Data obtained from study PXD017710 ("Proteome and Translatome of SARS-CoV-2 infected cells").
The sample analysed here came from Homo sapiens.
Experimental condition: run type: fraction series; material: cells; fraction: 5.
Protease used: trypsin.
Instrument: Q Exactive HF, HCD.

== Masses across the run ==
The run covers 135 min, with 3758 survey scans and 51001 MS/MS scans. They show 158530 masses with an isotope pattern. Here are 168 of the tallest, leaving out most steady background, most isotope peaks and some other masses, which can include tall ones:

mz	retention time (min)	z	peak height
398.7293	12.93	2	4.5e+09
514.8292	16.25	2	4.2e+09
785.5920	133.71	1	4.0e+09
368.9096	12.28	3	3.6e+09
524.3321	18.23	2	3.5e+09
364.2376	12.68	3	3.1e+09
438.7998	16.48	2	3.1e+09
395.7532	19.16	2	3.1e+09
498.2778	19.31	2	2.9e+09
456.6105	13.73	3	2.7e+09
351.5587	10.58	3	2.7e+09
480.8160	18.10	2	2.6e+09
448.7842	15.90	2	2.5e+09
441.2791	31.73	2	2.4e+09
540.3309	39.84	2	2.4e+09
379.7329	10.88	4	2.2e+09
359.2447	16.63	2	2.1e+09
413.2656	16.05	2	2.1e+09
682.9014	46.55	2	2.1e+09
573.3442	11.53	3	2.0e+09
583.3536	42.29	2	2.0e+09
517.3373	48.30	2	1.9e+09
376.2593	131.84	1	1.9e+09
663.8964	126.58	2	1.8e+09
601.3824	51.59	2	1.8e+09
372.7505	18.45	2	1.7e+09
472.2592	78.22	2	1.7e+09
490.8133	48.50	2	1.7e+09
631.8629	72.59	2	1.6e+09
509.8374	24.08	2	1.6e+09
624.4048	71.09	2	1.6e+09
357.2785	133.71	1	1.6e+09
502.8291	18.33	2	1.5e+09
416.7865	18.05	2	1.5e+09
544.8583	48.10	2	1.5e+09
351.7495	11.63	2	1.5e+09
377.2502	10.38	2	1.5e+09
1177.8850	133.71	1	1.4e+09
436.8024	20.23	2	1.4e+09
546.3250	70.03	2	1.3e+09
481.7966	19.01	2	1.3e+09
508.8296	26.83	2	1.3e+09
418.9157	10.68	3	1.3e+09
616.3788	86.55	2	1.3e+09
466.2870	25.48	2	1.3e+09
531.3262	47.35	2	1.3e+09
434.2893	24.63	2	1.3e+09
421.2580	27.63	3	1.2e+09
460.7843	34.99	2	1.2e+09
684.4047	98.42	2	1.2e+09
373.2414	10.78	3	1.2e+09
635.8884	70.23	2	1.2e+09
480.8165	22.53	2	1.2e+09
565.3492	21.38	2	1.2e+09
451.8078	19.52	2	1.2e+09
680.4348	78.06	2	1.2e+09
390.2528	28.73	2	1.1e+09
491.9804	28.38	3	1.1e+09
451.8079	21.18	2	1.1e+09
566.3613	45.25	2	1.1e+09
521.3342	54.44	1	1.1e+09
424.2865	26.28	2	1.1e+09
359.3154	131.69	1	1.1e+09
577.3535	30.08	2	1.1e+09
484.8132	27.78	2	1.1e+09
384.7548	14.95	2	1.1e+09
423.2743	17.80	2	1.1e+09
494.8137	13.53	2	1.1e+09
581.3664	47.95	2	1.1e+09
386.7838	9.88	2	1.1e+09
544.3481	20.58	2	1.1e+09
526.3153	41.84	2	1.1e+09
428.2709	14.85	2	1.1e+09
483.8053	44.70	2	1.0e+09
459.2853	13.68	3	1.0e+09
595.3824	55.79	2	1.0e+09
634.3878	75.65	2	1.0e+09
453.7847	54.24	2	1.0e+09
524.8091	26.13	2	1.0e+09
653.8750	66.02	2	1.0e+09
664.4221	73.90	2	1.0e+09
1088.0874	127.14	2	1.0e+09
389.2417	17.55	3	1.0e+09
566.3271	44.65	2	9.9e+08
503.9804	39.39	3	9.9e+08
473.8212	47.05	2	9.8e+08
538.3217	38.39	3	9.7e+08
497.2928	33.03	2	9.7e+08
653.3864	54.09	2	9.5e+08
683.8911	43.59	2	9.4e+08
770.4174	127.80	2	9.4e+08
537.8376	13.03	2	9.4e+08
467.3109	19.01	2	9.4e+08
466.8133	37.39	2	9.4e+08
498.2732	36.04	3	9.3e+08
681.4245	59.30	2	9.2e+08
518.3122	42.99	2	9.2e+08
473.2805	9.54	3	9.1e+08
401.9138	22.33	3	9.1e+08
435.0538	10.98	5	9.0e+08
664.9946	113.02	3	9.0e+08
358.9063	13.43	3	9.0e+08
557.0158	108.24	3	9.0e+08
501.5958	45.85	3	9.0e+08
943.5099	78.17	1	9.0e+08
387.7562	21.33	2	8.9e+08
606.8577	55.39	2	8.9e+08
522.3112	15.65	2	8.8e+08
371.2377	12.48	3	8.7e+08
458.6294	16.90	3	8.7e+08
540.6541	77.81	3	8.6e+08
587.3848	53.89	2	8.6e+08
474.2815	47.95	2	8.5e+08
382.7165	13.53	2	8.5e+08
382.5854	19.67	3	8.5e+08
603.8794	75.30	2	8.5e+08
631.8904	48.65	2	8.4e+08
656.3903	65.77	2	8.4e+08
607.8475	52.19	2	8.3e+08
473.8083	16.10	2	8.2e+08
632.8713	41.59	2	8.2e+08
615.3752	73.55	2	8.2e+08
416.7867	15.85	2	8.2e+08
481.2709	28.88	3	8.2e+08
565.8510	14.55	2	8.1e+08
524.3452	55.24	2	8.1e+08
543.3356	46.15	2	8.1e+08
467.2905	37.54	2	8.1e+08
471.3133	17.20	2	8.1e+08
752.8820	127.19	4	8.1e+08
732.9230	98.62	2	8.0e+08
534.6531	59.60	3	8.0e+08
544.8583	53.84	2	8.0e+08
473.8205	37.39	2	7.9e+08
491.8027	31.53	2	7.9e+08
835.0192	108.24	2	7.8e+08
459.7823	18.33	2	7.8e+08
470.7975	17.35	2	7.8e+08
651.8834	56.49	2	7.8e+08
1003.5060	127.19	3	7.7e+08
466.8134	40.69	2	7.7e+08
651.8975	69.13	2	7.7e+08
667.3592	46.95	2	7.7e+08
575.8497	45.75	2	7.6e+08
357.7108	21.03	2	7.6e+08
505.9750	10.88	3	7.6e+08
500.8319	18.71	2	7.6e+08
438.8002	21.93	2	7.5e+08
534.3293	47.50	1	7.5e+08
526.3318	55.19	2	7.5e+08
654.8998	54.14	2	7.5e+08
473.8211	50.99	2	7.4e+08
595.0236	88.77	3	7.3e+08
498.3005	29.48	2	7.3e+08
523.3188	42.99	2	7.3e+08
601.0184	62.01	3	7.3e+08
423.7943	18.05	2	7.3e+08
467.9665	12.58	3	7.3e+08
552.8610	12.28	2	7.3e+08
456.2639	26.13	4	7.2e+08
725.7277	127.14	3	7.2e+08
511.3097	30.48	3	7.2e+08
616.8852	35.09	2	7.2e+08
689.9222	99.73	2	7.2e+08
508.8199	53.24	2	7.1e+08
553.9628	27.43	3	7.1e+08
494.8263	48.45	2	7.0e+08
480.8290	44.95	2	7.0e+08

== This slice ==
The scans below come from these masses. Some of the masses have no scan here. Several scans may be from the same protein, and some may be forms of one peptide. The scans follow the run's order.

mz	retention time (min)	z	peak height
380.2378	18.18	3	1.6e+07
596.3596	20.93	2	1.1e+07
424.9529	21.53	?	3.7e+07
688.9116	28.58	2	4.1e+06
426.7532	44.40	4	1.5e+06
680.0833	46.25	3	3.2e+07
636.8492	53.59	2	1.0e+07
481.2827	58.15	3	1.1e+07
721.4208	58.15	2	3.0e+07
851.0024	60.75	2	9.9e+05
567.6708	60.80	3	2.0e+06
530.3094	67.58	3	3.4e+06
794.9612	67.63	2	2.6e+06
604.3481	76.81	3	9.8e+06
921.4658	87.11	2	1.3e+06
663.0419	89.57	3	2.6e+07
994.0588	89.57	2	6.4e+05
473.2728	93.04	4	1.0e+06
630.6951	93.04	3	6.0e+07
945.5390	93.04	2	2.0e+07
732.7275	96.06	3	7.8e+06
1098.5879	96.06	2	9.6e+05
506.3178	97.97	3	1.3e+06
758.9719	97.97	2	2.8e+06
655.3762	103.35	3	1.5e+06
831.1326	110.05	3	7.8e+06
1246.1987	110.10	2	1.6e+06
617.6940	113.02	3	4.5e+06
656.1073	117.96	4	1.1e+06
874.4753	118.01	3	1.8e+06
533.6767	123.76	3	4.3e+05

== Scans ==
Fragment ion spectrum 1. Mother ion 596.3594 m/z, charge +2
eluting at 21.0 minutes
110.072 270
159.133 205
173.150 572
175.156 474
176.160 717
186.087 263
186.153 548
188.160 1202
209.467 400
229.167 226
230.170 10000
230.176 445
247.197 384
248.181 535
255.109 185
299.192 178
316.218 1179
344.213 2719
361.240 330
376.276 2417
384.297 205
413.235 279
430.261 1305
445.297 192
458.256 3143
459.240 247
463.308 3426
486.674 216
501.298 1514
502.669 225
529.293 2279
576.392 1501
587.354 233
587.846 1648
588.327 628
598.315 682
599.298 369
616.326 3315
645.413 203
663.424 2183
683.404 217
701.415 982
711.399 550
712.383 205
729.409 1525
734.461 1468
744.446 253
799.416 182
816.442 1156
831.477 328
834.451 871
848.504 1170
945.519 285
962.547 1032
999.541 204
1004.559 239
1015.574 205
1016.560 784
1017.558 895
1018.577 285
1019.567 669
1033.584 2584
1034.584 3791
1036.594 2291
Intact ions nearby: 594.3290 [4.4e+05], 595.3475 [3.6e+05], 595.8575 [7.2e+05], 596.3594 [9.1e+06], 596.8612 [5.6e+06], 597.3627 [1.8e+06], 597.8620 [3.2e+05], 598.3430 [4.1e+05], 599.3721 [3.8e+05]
Fragment annotation: 376.28 -> y1, 463.31 -> y2, 576.39 -> y3, 663.42 -> y4, 734.46 -> y5, 848.50 -> y6, 344.21 -> b1, 458.26 -> b2, 529.29 -> b3, 616.33 -> b4, 729.41 -> b5, 816.44 -> b6, 445.30 -> y2-H2O, 645.41 -> y4-H2O, 831.48 -> y6-NH3, 598.32 -> b4-H2O, 599.30 -> b4-NH3, 711.40 -> b5-H2O, 712.38 -> b5-NH3, 799.42 -> b6-NH3, 316.22 -> a1, 430.26 -> a2, 501.30 -> a3, 588.33 -> a4, 701.42 -> a5, 587.35 -> precursor-H2O 2+, 587.85 -> precursor-NH3 2+, 186.09 -> internal-NA, 230.17 -> whole tag
Putative IDs:
1. [TMT6plex]-NNASLSK[TMT6plex] (high)
Source protein: GRB10-interacting GYF protein 2 (GIGYF2, Q6Y7W6)

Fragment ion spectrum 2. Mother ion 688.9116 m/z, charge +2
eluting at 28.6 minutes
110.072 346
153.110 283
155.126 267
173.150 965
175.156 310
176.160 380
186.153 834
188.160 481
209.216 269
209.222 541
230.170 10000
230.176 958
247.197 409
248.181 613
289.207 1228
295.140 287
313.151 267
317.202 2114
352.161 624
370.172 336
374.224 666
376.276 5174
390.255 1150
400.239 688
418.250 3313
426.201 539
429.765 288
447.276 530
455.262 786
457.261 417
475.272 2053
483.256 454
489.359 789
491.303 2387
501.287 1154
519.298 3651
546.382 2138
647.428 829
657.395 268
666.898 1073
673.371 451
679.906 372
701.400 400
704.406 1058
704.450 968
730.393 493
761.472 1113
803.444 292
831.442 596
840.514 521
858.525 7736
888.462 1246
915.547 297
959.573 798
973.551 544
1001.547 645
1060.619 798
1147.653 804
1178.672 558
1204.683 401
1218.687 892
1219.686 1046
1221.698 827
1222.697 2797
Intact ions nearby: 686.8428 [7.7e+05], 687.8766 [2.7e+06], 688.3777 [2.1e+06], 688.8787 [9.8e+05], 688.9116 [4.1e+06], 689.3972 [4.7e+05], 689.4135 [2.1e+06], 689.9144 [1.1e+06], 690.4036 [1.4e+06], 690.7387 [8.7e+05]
Fragment annotation: 376.28 -> y1, 489.36 -> y2, 546.38 -> y3, 647.43 -> y4, 704.45 -> y5, 761.47 -> y6, 858.53 -> y7, 429.77 -> y7 2+, 959.57 -> y8, 1060.62 -> y9, 317.20 -> b1, 418.25 -> b2, 519.30 -> b3, 673.37 -> b5, 730.39 -> b6, 831.44 -> b7, 888.46 -> b8, 1001.55 -> b9, 840.51 -> y7-H2O, 400.24 -> b2-H2O, 501.29 -> b3-H2O, 289.21 -> a1, 390.26 -> a2, 491.30 -> a3, 803.44 -> a7, 973.55 -> a9, 679.91 -> precursor-H2O 2+, 313.15 -> internal-TPGG, 370.17 -> internal-PGGTG, 483.26 -> internal-PGGTGI, 230.17 -> whole tag
Putative IDs:
1. [TMT6plex]-STTPGGTGIK[TMT6plex] (high)
Source protein: Anillin (ANLN, Q9NQW6)

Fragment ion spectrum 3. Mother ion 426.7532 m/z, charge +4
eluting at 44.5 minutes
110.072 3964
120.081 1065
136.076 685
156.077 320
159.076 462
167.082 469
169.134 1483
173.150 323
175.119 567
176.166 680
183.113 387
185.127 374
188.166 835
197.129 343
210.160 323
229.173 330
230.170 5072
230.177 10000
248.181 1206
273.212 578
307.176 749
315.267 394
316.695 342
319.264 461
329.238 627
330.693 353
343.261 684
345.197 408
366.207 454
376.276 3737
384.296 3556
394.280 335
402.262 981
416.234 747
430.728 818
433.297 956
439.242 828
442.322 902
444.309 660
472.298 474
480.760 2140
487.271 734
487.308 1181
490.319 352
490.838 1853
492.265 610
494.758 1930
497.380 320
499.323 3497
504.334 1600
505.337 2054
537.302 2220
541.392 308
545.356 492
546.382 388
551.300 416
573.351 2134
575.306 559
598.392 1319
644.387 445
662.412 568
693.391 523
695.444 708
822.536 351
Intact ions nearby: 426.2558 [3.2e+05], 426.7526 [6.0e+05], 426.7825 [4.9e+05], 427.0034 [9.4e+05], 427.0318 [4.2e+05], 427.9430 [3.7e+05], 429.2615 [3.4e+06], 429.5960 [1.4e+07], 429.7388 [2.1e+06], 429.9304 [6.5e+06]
Fragment annotation: 376.28 -> y1, 504.33 -> y2, 575.31 -> b3, 366.21 -> b4 2+, 430.73 -> b5 2+, 494.76 -> b6 2+, 551.30 -> b7 2+, 487.31 -> y2-NH3, 230.17 -> whole tag
Putative IDs:
1. [TMT6plex]-MVDREQLVQK[TMT6plex] (fairly high)
Source protein: 14-3-3 protein gamma (YWHAG, P61981)

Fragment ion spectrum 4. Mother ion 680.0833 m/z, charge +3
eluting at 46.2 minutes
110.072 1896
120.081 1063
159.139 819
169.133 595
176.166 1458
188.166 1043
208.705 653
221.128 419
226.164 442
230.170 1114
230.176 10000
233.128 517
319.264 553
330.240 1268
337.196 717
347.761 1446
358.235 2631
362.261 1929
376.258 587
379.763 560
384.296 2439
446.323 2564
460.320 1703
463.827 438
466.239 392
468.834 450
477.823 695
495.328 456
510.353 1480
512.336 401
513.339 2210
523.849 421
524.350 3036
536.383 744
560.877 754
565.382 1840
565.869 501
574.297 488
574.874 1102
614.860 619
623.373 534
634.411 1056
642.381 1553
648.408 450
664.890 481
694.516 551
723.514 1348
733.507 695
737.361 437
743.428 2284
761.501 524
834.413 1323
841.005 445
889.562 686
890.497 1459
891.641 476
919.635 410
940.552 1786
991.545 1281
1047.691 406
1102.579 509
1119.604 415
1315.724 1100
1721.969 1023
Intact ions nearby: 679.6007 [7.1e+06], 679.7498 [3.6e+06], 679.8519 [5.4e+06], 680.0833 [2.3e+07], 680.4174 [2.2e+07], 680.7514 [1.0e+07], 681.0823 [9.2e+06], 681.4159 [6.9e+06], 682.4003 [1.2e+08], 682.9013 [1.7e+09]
Fragment annotation: -
Putative IDs: none found

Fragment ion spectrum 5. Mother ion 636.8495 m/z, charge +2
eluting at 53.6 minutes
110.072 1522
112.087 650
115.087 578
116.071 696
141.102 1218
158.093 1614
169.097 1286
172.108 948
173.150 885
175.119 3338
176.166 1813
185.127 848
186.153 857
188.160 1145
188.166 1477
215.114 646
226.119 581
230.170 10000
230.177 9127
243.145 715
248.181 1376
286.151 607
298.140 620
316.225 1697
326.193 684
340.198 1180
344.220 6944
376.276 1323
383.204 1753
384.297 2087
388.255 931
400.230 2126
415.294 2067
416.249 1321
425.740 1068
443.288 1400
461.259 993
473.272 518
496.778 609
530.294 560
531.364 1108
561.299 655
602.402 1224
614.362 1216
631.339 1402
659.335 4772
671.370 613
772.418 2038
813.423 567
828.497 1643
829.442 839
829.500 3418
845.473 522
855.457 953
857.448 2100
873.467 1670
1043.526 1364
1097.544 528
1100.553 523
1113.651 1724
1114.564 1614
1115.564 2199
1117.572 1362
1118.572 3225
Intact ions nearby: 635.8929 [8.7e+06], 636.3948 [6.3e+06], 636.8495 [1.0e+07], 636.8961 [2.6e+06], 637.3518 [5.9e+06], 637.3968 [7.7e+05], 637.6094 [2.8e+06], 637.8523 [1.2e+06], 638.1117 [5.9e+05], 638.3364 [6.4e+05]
Fragment annotation: 175.12 -> y1, 400.23 -> y4, 614.36 -> y6, 857.45 -> y9, 416.25 -> b1, 473.27 -> b2, 530.29 -> b3, 659.34 -> b4, 772.42 -> b5, 873.47 -> b6, 158.09 -> y1-NH3, 215.11 -> y2-NH3, 286.15 -> y3-NH3, 383.20 -> y4-NH3, 855.46 -> b6-H2O, 388.26 -> a1, 631.34 -> a4, 845.47 -> a6, 226.12 -> internal-PAG, 112.09 -> R-NH3 immonium, 230.17 -> whole tag
Putative IDs:
1. [TMT6plex]-WGGELTPAGR (high)
Source protein: Inositol hexakisphosphate and diphosphoinositol-pentakisphosphate kinase 2 (PPIP5K2, O43314) (or a close relative)

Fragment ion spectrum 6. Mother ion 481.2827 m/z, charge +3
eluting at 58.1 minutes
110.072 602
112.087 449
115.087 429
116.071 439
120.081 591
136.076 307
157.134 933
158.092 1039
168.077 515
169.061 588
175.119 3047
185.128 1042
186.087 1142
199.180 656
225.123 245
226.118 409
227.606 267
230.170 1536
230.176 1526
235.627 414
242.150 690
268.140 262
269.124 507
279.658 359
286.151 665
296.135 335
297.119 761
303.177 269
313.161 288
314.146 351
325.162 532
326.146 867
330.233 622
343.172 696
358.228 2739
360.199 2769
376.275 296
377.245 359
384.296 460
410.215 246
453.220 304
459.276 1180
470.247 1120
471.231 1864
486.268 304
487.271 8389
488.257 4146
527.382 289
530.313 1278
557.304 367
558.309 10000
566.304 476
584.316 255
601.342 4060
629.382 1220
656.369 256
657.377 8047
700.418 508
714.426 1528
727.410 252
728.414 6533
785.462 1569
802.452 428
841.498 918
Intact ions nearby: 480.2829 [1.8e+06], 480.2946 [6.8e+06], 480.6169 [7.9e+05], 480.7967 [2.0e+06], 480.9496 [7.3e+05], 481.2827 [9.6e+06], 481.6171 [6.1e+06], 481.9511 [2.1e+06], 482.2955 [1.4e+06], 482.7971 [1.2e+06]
Fragment annotation: 175.12 -> y1, 303.18 -> y2, 360.20 -> y3, 488.26 -> y4, 601.34 -> y5, 714.43 -> y6, 785.46 -> y7, 358.23 -> b1, 487.27 -> b2, 558.31 -> b3, 657.38 -> b4, 728.41 -> b5, 841.50 -> b6, 158.09 -> y1-NH3, 286.15 -> y2-NH3, 343.17 -> y3-NH3, 471.23 -> y4-NH3, 584.32 -> y5-NH3, 470.25 -> b2-NH3, 330.23 -> a1, 459.28 -> a2, 530.31 -> a3, 629.38 -> a4, 700.42 -> a5, 157.13 -> internal-AL-CO, 185.13 -> internal-AL, 186.09 -> internal-QG, 242.15 -> internal-LQ, 314.15 -> internal-QGQ, 112.09 -> R-NH3 immonium, 230.17 -> whole tag
Putative IDs:
1. [TMT6plex]-QEAVALLQGQR (high)
Source protein: Adapter molecule crk (CRK, P46108)

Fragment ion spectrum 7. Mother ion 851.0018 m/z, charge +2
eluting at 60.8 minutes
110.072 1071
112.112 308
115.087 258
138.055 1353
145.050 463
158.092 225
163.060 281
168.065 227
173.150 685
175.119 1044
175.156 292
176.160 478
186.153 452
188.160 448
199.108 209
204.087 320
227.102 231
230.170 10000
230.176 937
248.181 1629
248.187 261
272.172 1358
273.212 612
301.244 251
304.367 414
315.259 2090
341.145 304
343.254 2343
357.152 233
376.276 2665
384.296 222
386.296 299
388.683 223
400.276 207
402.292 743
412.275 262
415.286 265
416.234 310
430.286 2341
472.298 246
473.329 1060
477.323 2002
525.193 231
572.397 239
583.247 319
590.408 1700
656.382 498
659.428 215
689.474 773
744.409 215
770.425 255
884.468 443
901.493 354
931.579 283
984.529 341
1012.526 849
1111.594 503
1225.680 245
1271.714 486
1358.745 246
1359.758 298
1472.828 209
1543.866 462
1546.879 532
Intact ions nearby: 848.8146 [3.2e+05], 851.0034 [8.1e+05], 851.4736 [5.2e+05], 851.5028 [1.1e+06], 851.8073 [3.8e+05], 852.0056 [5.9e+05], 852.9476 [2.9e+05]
Fragment annotation: 376.28 -> y1, 477.32 -> y2, 590.41 -> y3, 689.47 -> y4, 931.58 -> y6, 1271.71 -> y9, 1358.75 -> y10, 343.25 -> b1, 430.29 -> b2, 656.38 -> b4, 770.43 -> b5, 884.47 -> b6, 1012.53 -> b7, 1111.59 -> b8, 572.40 -> y3-H2O, 412.28 -> b2-H2O, 315.26 -> a1, 402.29 -> a2, 984.53 -> a7, 341.15 -> internal-PEN, 357.15 -> internal-NNQ, 583.25 -> internal-PENNQ, 230.17 -> whole tag, 1359.76 -> y10 13C
Putative IDs:
1. [TMT6plex]-LSPENNQVLTK[TMT6plex] (high)
Source protein: Transcription initiation factor TFIID subunit 12 (TAF12, Q16514)

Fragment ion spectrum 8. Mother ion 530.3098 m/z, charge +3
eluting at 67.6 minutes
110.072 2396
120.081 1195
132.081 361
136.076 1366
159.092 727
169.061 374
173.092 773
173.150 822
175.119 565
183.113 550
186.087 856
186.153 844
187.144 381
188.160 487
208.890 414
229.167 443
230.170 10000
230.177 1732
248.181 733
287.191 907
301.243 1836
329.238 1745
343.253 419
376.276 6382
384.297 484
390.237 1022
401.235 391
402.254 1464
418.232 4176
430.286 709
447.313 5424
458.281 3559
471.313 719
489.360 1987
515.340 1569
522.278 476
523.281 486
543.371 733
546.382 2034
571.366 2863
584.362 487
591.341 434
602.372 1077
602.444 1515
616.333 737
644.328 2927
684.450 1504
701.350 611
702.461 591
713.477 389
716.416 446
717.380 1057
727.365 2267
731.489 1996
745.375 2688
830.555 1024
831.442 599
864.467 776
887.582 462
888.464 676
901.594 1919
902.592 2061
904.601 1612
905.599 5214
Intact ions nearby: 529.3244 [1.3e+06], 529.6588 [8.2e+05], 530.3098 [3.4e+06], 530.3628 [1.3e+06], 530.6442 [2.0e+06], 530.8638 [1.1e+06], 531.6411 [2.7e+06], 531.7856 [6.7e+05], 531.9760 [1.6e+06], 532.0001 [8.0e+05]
Fragment annotation: 376.28 -> y1, 447.31 -> y2, 546.38 -> y3, 287.19 -> b1, 418.23 -> b2, 644.33 -> b4, 745.38 -> b5, 430.29 -> y2-NH3, 727.37 -> b5-H2O, 390.24 -> a2, 616.33 -> a4, 717.38 -> a5, 230.17 -> whole tag
Putative IDs:
1. [TMT6plex]-GMPETLGQVAK[TMT6plex] (high)
Source protein: TELO2-interacting protein 2 (TTI2, Q6NXR4)

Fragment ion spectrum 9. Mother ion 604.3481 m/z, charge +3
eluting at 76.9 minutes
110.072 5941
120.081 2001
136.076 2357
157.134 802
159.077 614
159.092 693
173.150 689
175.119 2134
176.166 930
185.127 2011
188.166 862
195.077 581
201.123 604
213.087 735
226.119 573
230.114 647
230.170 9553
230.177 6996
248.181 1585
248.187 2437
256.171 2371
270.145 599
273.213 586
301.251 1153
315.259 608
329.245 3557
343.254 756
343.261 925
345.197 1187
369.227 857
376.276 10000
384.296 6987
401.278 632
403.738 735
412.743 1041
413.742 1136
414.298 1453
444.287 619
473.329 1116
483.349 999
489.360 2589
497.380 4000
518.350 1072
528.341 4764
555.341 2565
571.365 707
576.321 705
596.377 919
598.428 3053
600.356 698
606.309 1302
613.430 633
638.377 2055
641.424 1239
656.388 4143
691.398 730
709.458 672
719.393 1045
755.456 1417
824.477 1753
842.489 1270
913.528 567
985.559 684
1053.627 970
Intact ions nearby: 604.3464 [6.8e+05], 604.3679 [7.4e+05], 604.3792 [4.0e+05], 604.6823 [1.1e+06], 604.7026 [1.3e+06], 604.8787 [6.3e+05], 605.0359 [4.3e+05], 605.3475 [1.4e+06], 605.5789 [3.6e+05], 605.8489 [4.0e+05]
Fragment annotation: -
Putative IDs: not identified

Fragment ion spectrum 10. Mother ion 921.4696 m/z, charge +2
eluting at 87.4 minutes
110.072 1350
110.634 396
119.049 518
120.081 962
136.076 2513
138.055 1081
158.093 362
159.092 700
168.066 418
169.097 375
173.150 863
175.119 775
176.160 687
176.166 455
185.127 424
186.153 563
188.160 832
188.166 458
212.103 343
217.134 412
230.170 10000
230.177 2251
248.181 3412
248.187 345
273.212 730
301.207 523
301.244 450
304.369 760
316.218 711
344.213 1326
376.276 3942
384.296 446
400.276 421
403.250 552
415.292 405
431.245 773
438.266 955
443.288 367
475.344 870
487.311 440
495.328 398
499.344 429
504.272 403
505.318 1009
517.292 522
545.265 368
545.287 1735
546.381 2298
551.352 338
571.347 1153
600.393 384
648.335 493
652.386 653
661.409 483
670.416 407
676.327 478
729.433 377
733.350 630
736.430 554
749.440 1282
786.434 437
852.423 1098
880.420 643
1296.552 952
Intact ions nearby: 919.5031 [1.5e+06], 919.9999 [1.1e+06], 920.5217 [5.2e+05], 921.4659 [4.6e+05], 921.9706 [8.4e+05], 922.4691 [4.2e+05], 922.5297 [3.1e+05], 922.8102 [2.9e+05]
Fragment annotation: 376.28 -> y1, 475.34 -> y2, 546.38 -> y3, 661.41 -> y4, 344.21 -> b1, 431.25 -> b2, 545.29 -> b3, 676.33 -> b4, 733.35 -> b5, 880.42 -> b6, 1296.55 -> b9, 316.22 -> a1, 403.25 -> a2, 517.29 -> a3, 648.34 -> a4, 852.42 -> a6, 120.08 -> F immonium, 159.09 -> W immonium, 230.17 -> whole tag
Putative IDs:
1. [TMT6plex]-NSNMGFWDDAVK[TMT6plex] (high)
Source protein: GRB10-interacting GYF protein 2 (GIGYF2, Q6Y7W6)

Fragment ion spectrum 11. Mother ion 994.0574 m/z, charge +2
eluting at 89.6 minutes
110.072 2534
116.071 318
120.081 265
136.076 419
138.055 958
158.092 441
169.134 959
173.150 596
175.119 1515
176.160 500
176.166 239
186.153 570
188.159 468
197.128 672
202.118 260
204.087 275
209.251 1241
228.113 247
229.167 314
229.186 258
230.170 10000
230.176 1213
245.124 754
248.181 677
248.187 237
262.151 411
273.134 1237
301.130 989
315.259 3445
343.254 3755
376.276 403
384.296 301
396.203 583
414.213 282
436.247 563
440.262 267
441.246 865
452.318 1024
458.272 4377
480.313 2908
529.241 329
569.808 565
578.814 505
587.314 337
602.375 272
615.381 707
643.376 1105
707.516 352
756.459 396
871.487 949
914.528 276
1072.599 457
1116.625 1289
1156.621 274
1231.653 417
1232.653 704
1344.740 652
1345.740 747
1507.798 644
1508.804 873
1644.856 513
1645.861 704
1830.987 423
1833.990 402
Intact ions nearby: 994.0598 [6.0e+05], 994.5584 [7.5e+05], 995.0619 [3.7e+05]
Fragment annotation: 175.12 -> y1, 262.15 -> y2, 458.27 -> y4, 587.31 -> y5, 914.53 -> y8, 1116.63 -> y10, 1231.65 -> y11, 1344.74 -> y12, 1507.80 -> y13, 1644.86 -> y14, 343.25 -> b1, 480.31 -> b2, 643.38 -> b3, 756.46 -> b4, 871.49 -> b5, 158.09 -> y1-NH3, 245.12 -> y2-NH3, 440.26 -> y4-H2O, 441.25 -> y4-NH3, 1156.62 -> b8-H2O, 578.81 -> b8-H2O 2+, 315.26 -> a1, 452.32 -> a2, 615.38 -> a3, 169.13 -> internal-PV-CO, 197.13 -> internal-PV, 273.13 -> internal-HY-CO, 301.13 -> internal-HY, 414.21 -> internal-HYL, 529.24 -> internal-HYLD, 110.07 -> H immonium, 136.08 -> Y immonium, 230.17 -> whole tag, 1345.74 -> y12 13C, 1508.80 -> y13 13C, 1645.86 -> y14 13C
Putative IDs:
1. [TMT6plex]-IHYLDTTTLIEPVSR (high)
Source protein: Adapter molecule crk (CRK, P46108)

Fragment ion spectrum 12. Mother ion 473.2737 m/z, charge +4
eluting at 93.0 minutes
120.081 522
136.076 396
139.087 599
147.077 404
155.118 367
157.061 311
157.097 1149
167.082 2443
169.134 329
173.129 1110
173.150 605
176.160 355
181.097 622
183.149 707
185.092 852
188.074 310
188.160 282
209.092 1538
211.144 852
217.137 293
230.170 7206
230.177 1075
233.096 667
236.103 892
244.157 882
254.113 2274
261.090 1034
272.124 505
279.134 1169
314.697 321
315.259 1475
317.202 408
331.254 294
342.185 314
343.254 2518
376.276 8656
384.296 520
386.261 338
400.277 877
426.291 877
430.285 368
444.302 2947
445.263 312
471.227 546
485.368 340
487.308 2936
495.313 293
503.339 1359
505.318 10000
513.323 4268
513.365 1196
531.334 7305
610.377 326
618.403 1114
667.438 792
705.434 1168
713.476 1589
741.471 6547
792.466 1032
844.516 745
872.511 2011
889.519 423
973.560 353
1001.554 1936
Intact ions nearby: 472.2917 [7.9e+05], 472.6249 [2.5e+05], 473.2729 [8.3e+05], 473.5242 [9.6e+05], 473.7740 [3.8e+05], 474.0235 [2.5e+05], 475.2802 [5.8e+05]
Fragment annotation: 376.28 -> y1, 505.32 -> y2, 618.40 -> y3, 705.43 -> y4, 792.47 -> y5, 889.52 -> y6, 445.26 -> y6 2+, 343.25 -> b1, 444.30 -> b2, 531.33 -> b3, 741.47 -> b5, 872.51 -> b6, 1001.55 -> b7, 487.31 -> y2-H2O, 244.16 -> y2-H2O 2+, 426.29 -> b2-H2O, 513.32 -> b3-H2O, 610.38 -> b4-H2O, 315.26 -> a1, 503.34 -> a3, 713.48 -> a5, 844.52 -> a6, 973.56 -> a7, 157.10 -> internal-SP-CO, 167.08 -> internal-SP-H2O, 183.15 -> internal-PL-CO, 185.09 -> internal-SP, 211.14 -> internal-PL, 233.10 -> internal-ME-CO, 254.11 -> internal-PSS-H2O, 261.09 -> internal-ME, 272.12 -> internal-PSS, 342.19 -> internal-PLM, 471.23 -> internal-PLME, 230.17 -> whole tag
Putative IDs:
1. [TMT6plex]-ITSPLMEPSSIEK[TMT6plex] (high)
Source protein: Proteasome subunit alpha type-5 (PSMA5, P28066)

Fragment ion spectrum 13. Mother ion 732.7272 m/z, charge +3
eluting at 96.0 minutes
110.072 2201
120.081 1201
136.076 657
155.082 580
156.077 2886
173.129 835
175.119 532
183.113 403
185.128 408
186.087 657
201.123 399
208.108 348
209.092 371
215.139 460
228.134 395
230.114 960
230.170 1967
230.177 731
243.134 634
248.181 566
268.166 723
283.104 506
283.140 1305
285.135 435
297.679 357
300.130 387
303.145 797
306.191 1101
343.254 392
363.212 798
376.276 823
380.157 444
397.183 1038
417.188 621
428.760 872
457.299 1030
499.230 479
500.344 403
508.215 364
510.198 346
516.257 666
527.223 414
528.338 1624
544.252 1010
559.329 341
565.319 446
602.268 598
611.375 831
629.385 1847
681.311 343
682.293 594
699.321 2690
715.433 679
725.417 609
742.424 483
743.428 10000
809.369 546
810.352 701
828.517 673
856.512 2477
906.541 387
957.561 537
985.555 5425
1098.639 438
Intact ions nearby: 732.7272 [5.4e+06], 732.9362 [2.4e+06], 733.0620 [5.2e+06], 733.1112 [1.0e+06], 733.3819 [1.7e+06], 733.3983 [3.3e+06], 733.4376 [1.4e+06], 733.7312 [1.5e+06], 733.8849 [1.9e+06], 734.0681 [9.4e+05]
Fragment annotation: 156.08 -> y1, 303.15 -> y2, 417.19 -> y3, 602.27 -> y5, 699.32 -> y6, 343.25 -> b1, 457.30 -> b2, 528.34 -> b3, 629.39 -> b4, 743.43 -> b5, 856.51 -> b6, 985.56 -> b7, 1098.64 -> b8, 285.14 -> y2-H2O, 682.29 -> y6-NH3, 810.35 -> y7-NH3, 611.38 -> b4-H2O, 725.42 -> b5-H2O, 500.34 -> a3, 715.43 -> a5, 828.52 -> a6, 957.56 -> a7, 155.08 -> internal-PG, 173.13 -> internal-TV-CO, 183.11 -> internal-TV-H2O, 185.13 -> internal-LA, 186.09 -> internal-NA, 201.12 -> internal-TV, 215.14 -> internal-IE-CO, 228.13 -> internal-NI, 243.13 -> internal-IE, 283.14 -> internal-QPG, 300.13 -> internal-GQN, 397.18 -> internal-PGQN, 544.25 -> internal-PGQNF, 110.07 -> H immonium, 120.08 -> F immonium, 230.17 -> whole tag
Putative IDs:
1. [TMT6plex]-LNATNIELATVQPGQNFH (high)
Source protein: Proteasome subunit alpha type-5 (PSMA5, P28066)

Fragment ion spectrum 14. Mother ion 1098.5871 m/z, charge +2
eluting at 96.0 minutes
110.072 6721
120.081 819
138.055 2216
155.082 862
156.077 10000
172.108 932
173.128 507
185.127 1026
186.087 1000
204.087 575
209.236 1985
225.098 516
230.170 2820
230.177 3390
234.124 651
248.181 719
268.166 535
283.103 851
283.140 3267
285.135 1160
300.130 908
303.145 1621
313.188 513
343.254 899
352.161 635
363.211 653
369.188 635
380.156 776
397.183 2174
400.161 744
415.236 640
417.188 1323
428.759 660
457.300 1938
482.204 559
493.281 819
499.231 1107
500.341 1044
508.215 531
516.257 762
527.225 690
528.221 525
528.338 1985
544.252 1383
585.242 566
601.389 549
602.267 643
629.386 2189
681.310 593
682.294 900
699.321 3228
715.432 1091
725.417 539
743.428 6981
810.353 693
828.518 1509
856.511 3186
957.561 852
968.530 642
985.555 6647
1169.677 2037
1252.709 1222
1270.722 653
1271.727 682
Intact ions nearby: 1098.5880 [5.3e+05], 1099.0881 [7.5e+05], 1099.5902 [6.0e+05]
The same neutral mass as scan 13, at another charge and at about the same time. The peaks in common include scan 13's b5, b6, b7, y1, y2, y3, y5 and y6.
Fragment annotation: 156.08 -> y1, 303.15 -> y2, 417.19 -> y3, 602.27 -> y5, 699.32 -> y6, 343.25 -> b1, 457.30 -> b2, 528.34 -> b3, 629.39 -> b4, 743.43 -> b5, 856.51 -> b6, 985.56 -> b7, 1169.68 -> b9, 1270.72 -> b10, 285.14 -> y2-H2O, 400.16 -> y3-NH3, 528.22 -> y4-NH3, 585.24 -> y5-NH3, 682.29 -> y6-NH3, 810.35 -> y7-NH3, 725.42 -> b5-H2O, 968.53 -> b7-NH3, 1252.71 -> b10-H2O, 500.34 -> a3, 601.39 -> a4, 715.43 -> a5, 828.52 -> a6, 957.56 -> a7, 155.08 -> internal-PG, 185.13 -> internal-LA, 186.09 -> internal-NA, 283.14 -> internal-QPG, 300.13 -> internal-GQN, 397.18 -> internal-PGQN, 544.25 -> internal-PGQNF, 110.07 -> H immonium, 120.08 -> F immonium, 230.17 -> whole tag, 1271.73 -> b10 13C
Putative IDs:
1. [TMT6plex]-LNATNIELATVQPGQNFH (high)
Source protein: Proteasome subunit alpha type-5 (PSMA5, P28066)

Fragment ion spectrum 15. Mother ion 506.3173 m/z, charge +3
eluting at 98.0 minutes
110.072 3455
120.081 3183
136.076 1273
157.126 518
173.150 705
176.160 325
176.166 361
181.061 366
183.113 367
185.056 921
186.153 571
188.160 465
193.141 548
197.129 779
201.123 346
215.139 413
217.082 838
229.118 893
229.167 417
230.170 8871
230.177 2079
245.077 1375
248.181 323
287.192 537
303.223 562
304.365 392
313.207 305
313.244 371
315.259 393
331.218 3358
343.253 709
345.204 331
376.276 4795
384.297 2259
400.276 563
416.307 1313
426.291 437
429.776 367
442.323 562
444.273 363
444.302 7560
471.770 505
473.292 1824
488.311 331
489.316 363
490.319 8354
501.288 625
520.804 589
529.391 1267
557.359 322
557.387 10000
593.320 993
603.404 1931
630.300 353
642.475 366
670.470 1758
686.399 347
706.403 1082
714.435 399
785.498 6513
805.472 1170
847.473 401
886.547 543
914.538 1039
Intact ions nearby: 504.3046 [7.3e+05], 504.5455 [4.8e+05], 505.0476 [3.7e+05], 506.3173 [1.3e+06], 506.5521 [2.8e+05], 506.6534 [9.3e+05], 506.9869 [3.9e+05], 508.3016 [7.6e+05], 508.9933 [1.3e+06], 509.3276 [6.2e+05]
Fragment annotation: 376.28 -> y1, 490.32 -> y2, 603.40 -> y3, 847.47 -> y5, 331.22 -> b1, 444.30 -> b2, 557.39 -> b3, 670.47 -> b4, 785.50 -> b5, 914.54 -> b6, 473.29 -> y2-NH3, 714.44 -> y4-H2O, 426.29 -> b2-H2O, 303.22 -> a1, 416.31 -> a2, 529.39 -> a3, 642.48 -> a4, 886.55 -> a6, 201.12 -> internal-ID-CO, 217.08 -> internal-DE-CO, 229.12 -> internal-ID, 245.08 -> internal-DE, 230.17 -> whole tag
Putative IDs:
1. [TMT6plex]-TLLIDELNK[TMT6plex] (high)
Source protein: Anillin (ANLN, Q9NQW6)

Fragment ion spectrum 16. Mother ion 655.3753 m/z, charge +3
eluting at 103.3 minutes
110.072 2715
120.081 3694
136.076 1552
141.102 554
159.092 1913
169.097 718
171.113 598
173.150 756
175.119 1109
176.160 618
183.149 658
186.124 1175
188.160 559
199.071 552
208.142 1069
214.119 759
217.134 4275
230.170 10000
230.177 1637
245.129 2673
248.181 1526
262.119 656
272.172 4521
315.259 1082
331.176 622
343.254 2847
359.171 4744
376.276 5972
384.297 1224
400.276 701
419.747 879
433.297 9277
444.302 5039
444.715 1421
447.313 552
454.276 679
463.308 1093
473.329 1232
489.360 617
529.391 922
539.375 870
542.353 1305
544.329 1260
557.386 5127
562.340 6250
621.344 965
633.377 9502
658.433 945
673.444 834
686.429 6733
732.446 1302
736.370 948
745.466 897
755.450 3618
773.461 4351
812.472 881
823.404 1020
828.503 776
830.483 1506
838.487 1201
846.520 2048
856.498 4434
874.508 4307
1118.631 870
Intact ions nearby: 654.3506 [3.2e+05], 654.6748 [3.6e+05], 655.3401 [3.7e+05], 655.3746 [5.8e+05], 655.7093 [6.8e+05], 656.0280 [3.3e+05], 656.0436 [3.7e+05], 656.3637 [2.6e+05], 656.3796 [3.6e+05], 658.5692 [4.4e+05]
Fragment annotation: 376.28 -> y1, 433.30 -> y2, 562.34 -> y3, 633.38 -> y4, 732.45 -> y5, 343.25 -> b1, 444.30 -> b2, 557.39 -> b3, 686.43 -> b4, 773.46 -> b5, 874.51 -> b6, 1118.63 -> b8, 544.33 -> y3-H2O, 539.38 -> b3-H2O, 755.45 -> b5-H2O, 856.50 -> b6-H2O, 315.26 -> a1, 529.39 -> a3, 658.43 -> a4, 745.47 -> a5, 846.52 -> a6, 171.11 -> internal-VA, 186.12 -> internal-NV-CO, 214.12 -> internal-NV, 217.13 -> internal-PF-CO, 245.13 -> internal-PF, 262.12 -> internal-FN, 359.17 -> internal-PFN, 120.08 -> F immonium, 230.17 -> whole tag
Putative IDs:
1. [TMT6plex]-LTIESTPFNVAEGK[TMT6plex] (high)
Source protein: Cell adhesion molecule CEACAM5 (CEACAM5, P06731) (or a close relative)

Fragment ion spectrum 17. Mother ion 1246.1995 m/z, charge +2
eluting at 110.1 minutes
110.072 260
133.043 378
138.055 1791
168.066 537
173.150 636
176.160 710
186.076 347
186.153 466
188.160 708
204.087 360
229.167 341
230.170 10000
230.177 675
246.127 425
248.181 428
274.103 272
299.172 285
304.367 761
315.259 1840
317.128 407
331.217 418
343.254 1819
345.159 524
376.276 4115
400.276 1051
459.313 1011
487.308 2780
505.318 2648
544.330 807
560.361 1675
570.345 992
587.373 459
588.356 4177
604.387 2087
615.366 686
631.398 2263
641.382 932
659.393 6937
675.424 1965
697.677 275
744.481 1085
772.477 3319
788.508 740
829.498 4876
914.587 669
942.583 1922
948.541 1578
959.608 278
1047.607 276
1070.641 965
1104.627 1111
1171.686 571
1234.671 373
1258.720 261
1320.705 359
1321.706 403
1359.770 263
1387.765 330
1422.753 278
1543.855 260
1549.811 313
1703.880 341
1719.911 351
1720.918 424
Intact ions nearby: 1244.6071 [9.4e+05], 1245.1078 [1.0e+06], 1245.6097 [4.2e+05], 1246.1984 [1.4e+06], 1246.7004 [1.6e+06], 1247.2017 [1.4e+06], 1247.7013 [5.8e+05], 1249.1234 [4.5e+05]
Fragment annotation: 376.28 -> y1, 505.32 -> y2, 604.39 -> y3, 675.42 -> y4, 788.51 -> y5, 948.54 -> y6, 1047.61 -> y7, 1104.63 -> y8, 1320.71 -> y10, 1549.81 -> y12, 1719.91 -> y14, 343.25 -> b1, 400.28 -> b2, 487.31 -> b3, 588.36 -> b4, 659.39 -> b5, 772.48 -> b6, 829.50 -> b7, 942.58 -> b8, 1070.64 -> b9, 1171.69 -> b10, 1258.72 -> b11, 1387.77 -> b12, 1543.86 -> b14, 1703.88 -> b15, 570.35 -> b4-H2O, 641.38 -> b5-H2O, 315.26 -> a1, 459.31 -> a3, 560.36 -> a4, 631.40 -> a5, 744.48 -> a6, 914.59 -> a8, 1359.77 -> a12, 274.10 -> internal-SEG, 299.17 -> internal-GIQ, 317.13 -> internal-GVC[Carbamidomethyl], 345.16 -> internal-C[Carbamidomethyl]LA, 133.04 -> C(cam) immonium, 230.17 -> whole tag, 1321.71 -> y10 13C, 1720.92 -> y14 13C
Putative IDs:
1. [TMT6plex]-LGSTAIGIQTSEGVC[Carbamidomethyl]LAVEK[TMT6plex] (high)
Source protein: Proteasome subunit alpha type-5 (PSMA5, P28066)

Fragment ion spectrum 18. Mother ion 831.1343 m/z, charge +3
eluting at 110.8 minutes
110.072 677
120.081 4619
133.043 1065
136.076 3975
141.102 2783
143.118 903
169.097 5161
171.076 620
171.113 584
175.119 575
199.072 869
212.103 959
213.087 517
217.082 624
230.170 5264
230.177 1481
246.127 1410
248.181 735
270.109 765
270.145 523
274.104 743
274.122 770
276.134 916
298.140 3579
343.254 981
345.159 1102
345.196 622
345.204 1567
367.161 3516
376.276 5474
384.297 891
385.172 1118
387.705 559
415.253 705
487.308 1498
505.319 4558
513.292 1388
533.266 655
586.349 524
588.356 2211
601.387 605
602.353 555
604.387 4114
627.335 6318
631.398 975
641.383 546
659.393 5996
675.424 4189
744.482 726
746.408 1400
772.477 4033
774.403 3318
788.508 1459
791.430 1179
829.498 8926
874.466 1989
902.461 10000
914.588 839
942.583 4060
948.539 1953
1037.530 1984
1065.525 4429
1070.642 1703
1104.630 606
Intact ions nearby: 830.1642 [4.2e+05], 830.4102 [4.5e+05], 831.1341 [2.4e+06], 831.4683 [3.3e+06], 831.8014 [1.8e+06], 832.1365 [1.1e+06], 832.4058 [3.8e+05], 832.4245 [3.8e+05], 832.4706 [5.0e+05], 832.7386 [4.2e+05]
The same neutral mass as scan 17, in a different charge state. Shared peaks include that scan's b9, y1, y2, y3, y4, y5, y6 and y8.
Fragment annotation: 376.28 -> y1, 505.32 -> y2, 604.39 -> y3, 675.42 -> y4, 788.51 -> y5, 948.54 -> y6, 1104.63 -> y8, 343.25 -> b1, 487.31 -> b3, 588.36 -> b4, 659.39 -> b5, 772.48 -> b6, 829.50 -> b7, 942.58 -> b8, 1070.64 -> b9, 641.38 -> b5-H2O, 631.40 -> a5, 744.48 -> a6, 914.59 -> a8, 274.10 -> internal-SEG, 345.16 -> internal-C[Carbamidomethyl]LA, 133.04 -> C(cam) immonium, 230.17 -> whole tag
Putative IDs:
1. [TMT6plex]-LGSTAIGIQTSEGVC[Carbamidomethyl]LAVEK[TMT6plex] (high)
Source protein: Proteasome subunit alpha type-5 (PSMA5, P28066)

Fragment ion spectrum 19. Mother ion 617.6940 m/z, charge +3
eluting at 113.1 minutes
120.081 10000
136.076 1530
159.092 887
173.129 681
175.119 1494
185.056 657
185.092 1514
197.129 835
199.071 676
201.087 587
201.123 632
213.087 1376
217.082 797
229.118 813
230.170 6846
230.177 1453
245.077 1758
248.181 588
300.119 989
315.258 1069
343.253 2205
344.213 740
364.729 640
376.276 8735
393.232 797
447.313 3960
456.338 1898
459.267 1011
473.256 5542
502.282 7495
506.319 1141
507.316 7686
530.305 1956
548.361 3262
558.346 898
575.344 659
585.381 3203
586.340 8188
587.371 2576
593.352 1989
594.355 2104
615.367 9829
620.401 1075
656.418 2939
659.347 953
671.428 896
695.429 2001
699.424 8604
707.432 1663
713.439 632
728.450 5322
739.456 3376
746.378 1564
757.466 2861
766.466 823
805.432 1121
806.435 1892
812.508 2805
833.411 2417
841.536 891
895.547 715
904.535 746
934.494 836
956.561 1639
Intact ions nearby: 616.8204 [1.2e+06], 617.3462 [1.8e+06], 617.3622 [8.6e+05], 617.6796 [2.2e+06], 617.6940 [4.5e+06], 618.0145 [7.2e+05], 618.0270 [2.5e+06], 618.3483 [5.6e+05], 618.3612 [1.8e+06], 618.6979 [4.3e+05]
Fragment annotation: 376.28 -> y1, 447.31 -> y2, 548.36 -> y3, 695.43 -> y4, 766.47 -> y5, 502.28 -> b3, 615.37 -> b4, 728.45 -> b5, 841.54 -> b6, 956.56 -> b7, 587.37 -> a4, 120.08 -> F immonium, 230.17 -> whole tag
Putative IDs:
1. [TMT6plex]-SANILLDEAFTAK[TMT6plex] (high)
Source protein: Interleukin-1 receptor-associated kinase 4 (IRAK4, Q9NWZ3)

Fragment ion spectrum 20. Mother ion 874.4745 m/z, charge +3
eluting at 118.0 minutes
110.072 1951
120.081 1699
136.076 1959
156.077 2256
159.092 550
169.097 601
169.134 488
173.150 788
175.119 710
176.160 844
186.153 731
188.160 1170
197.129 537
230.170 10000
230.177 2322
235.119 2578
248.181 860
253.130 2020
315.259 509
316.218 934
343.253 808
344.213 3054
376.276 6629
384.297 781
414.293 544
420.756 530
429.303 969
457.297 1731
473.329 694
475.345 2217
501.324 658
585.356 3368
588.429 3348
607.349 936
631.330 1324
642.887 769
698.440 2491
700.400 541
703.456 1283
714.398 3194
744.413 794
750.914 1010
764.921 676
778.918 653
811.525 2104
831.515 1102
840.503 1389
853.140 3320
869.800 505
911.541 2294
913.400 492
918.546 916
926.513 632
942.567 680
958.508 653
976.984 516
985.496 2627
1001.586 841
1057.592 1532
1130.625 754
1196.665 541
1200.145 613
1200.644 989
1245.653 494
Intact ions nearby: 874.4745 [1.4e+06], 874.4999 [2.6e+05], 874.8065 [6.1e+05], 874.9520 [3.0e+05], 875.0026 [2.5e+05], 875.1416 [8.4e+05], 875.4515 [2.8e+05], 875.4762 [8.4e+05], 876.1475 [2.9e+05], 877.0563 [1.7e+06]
Fragment annotation: 376.28 -> y1, 475.35 -> y2, 588.43 -> y3, 703.46 -> y4, 831.52 -> y5, 918.55 -> y6, 344.21 -> b1, 457.30 -> b2, 585.36 -> b3, 698.44 -> b4, 811.53 -> b5, 942.57 -> b6, 1057.59 -> b7, 607.35 -> b8 2+, 714.40 -> b10 2+, 778.92 -> b11 2+, 1001.59 -> y7-CH4SO, 1130.63 -> y8-CH4SO, 1245.65 -> y9-CH4SO, 1196.67 -> b8-NH3, 316.22 -> a1, 429.30 -> a2, 853.14 -> precursor-CH4SO 3+, 230.17 -> whole tag
Putative IDs:
1. [TMT6plex]-NLQLLMDRVDEM[Oxidation]SQDIVK[TMT6plex] (high)
Source protein: Eukaryotic translation initiation factor 3 subunit H (EIF3H, O15372)

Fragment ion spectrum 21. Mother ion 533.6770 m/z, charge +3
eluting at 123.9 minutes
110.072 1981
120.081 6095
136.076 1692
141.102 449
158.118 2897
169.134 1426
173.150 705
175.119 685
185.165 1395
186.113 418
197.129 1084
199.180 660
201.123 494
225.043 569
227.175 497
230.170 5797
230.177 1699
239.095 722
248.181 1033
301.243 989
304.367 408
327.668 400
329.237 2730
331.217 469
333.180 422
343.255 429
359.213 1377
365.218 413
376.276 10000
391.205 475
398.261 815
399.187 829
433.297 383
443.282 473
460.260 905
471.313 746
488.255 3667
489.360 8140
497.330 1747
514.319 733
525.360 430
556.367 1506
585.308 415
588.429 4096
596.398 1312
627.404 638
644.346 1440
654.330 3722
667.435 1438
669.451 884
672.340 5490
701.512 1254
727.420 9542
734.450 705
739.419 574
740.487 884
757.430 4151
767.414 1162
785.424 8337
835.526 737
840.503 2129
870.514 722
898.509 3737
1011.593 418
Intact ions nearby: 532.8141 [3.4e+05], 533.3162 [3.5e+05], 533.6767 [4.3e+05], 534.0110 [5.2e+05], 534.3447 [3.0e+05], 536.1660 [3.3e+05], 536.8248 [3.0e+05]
Fragment annotation: 376.28 -> y1, 489.36 -> y2, 588.43 -> y3, 701.51 -> y4, 359.21 -> b1, 488.26 -> b2, 585.31 -> b3, 672.34 -> b4, 785.42 -> b5, 898.51 -> b6, 1011.59 -> b7, 654.33 -> b4-H2O, 767.41 -> b5-H2O, 331.22 -> a1, 460.26 -> a2, 644.35 -> a4, 757.43 -> a5, 870.51 -> a6, 199.18 -> internal-LL-CO, 201.12 -> internal-SL, 227.18 -> internal-LL, 230.17 -> whole tag
Putative IDs:
1. [TMT6plex]-EEPSLLLVLK[TMT6plex] (high)
Source protein: Inositol hexakisphosphate and diphosphoinositol-pentakisphosphate kinase 2 (PPIP5K2, O43314)

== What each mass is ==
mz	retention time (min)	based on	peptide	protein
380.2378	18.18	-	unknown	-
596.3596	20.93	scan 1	[TMT6plex]-NNASLSK[TMT6plex]	GIGYF2
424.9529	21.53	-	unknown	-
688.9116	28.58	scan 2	[TMT6plex]-STTPGGTGIK[TMT6plex]	ANLN
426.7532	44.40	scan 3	[TMT6plex]-MVDREQLVQK[TMT6plex]	YWHAG
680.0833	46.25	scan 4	unknown	-
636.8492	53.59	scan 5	[TMT6plex]-WGGELTPAGR	PPIP5K2 (or a close relative)
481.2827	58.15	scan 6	[TMT6plex]-QEAVALLQGQR	CRK
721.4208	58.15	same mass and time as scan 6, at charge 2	[TMT6plex]-QEAVALLQGQR	CRK
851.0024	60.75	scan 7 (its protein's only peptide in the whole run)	[TMT6plex]-LSPENNQVLTK[TMT6plex]	TAF12 (rests on one peptide)
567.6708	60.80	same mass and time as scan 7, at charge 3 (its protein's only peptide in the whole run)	[TMT6plex]-LSPENNQVLTK[TMT6plex]	TAF12 (rests on one peptide)
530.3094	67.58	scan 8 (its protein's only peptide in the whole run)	[TMT6plex]-GMPETLGQVAK[TMT6plex]	TTI2 (rests on one peptide)
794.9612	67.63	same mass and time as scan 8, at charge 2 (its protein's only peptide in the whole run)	[TMT6plex]-GMPETLGQVAK[TMT6plex]	TTI2 (rests on one peptide)
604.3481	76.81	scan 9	unknown	-
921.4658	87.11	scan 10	[TMT6plex]-NSNMGFWDDAVK[TMT6plex]	GIGYF2
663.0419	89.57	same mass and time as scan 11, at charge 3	[TMT6plex]-IHYLDTTTLIEPVSR	CRK
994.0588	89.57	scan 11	[TMT6plex]-IHYLDTTTLIEPVSR	CRK
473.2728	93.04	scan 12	[TMT6plex]-ITSPLMEPSSIEK[TMT6plex]	PSMA5
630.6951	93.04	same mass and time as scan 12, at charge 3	[TMT6plex]-ITSPLMEPSSIEK[TMT6plex]	PSMA5
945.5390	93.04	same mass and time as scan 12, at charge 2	[TMT6plex]-ITSPLMEPSSIEK[TMT6plex]	PSMA5
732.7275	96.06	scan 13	[TMT6plex]-LNATNIELATVQPGQNFH	PSMA5
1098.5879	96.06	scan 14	[TMT6plex]-LNATNIELATVQPGQNFH	PSMA5
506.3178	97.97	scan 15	[TMT6plex]-TLLIDELNK[TMT6plex]	ANLN
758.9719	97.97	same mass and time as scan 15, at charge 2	[TMT6plex]-TLLIDELNK[TMT6plex]	ANLN
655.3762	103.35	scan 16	[TMT6plex]-LTIESTPFNVAEGK[TMT6plex]	CEACAM5 (or a close relative)
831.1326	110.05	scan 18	[TMT6plex]-LGSTAIGIQTSEGVC[Carbamidomethyl]LAVEK[TMT6plex]	PSMA5
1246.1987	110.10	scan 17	[TMT6plex]-LGSTAIGIQTSEGVC[Carbamidomethyl]LAVEK[TMT6plex]	PSMA5
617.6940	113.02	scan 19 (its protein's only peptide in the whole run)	[TMT6plex]-SANILLDEAFTAK[TMT6plex]	IRAK4 (rests on one peptide)
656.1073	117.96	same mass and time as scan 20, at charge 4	[TMT6plex]-NLQLLMDRVDEM[Oxidation]SQDIVK[TMT6plex]	EIF3H
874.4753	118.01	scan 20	[TMT6plex]-NLQLLMDRVDEM[Oxidation]SQDIVK[TMT6plex]	EIF3H
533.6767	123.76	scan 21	[TMT6plex]-EEPSLLLVLK[TMT6plex]	PPIP5K2

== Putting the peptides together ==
- Scans 1 and 10: 2 peptides of GRB10-interacting GYF protein 2 (GIGYF2, Q6Y7W6). These scans cover residues 1073-1084 and 1097-1103 of its 1299 residues.
- Scans 2 and 15: 2 peptides of Anillin (ANLN, Q9NQW6). These scans cover residues 362-371 and 771-779 of its 1124 residues.
- Scans 5 and 21: 2 peptides of Inositol hexakisphosphate and diphosphoinositol-pentakisphosphate kinase 2 (PPIP5K2, O43314). These scans cover residues 501-520 of its 1243 residues. 1 of the peptides could also come from a close relative.
- Scans 6 and 11: 2 peptides of Adapter molecule crk (CRK, P46108). These scans cover residues 21-31 and 106-120 of its 304 residues.
- Scans 12, 13, 14, 17 and 18: 3 peptides of Proteasome subunit alpha type-5 (PSMA5, P28066). These scans cover residues 33-52, 54-66 and 210-227 of its 241 residues.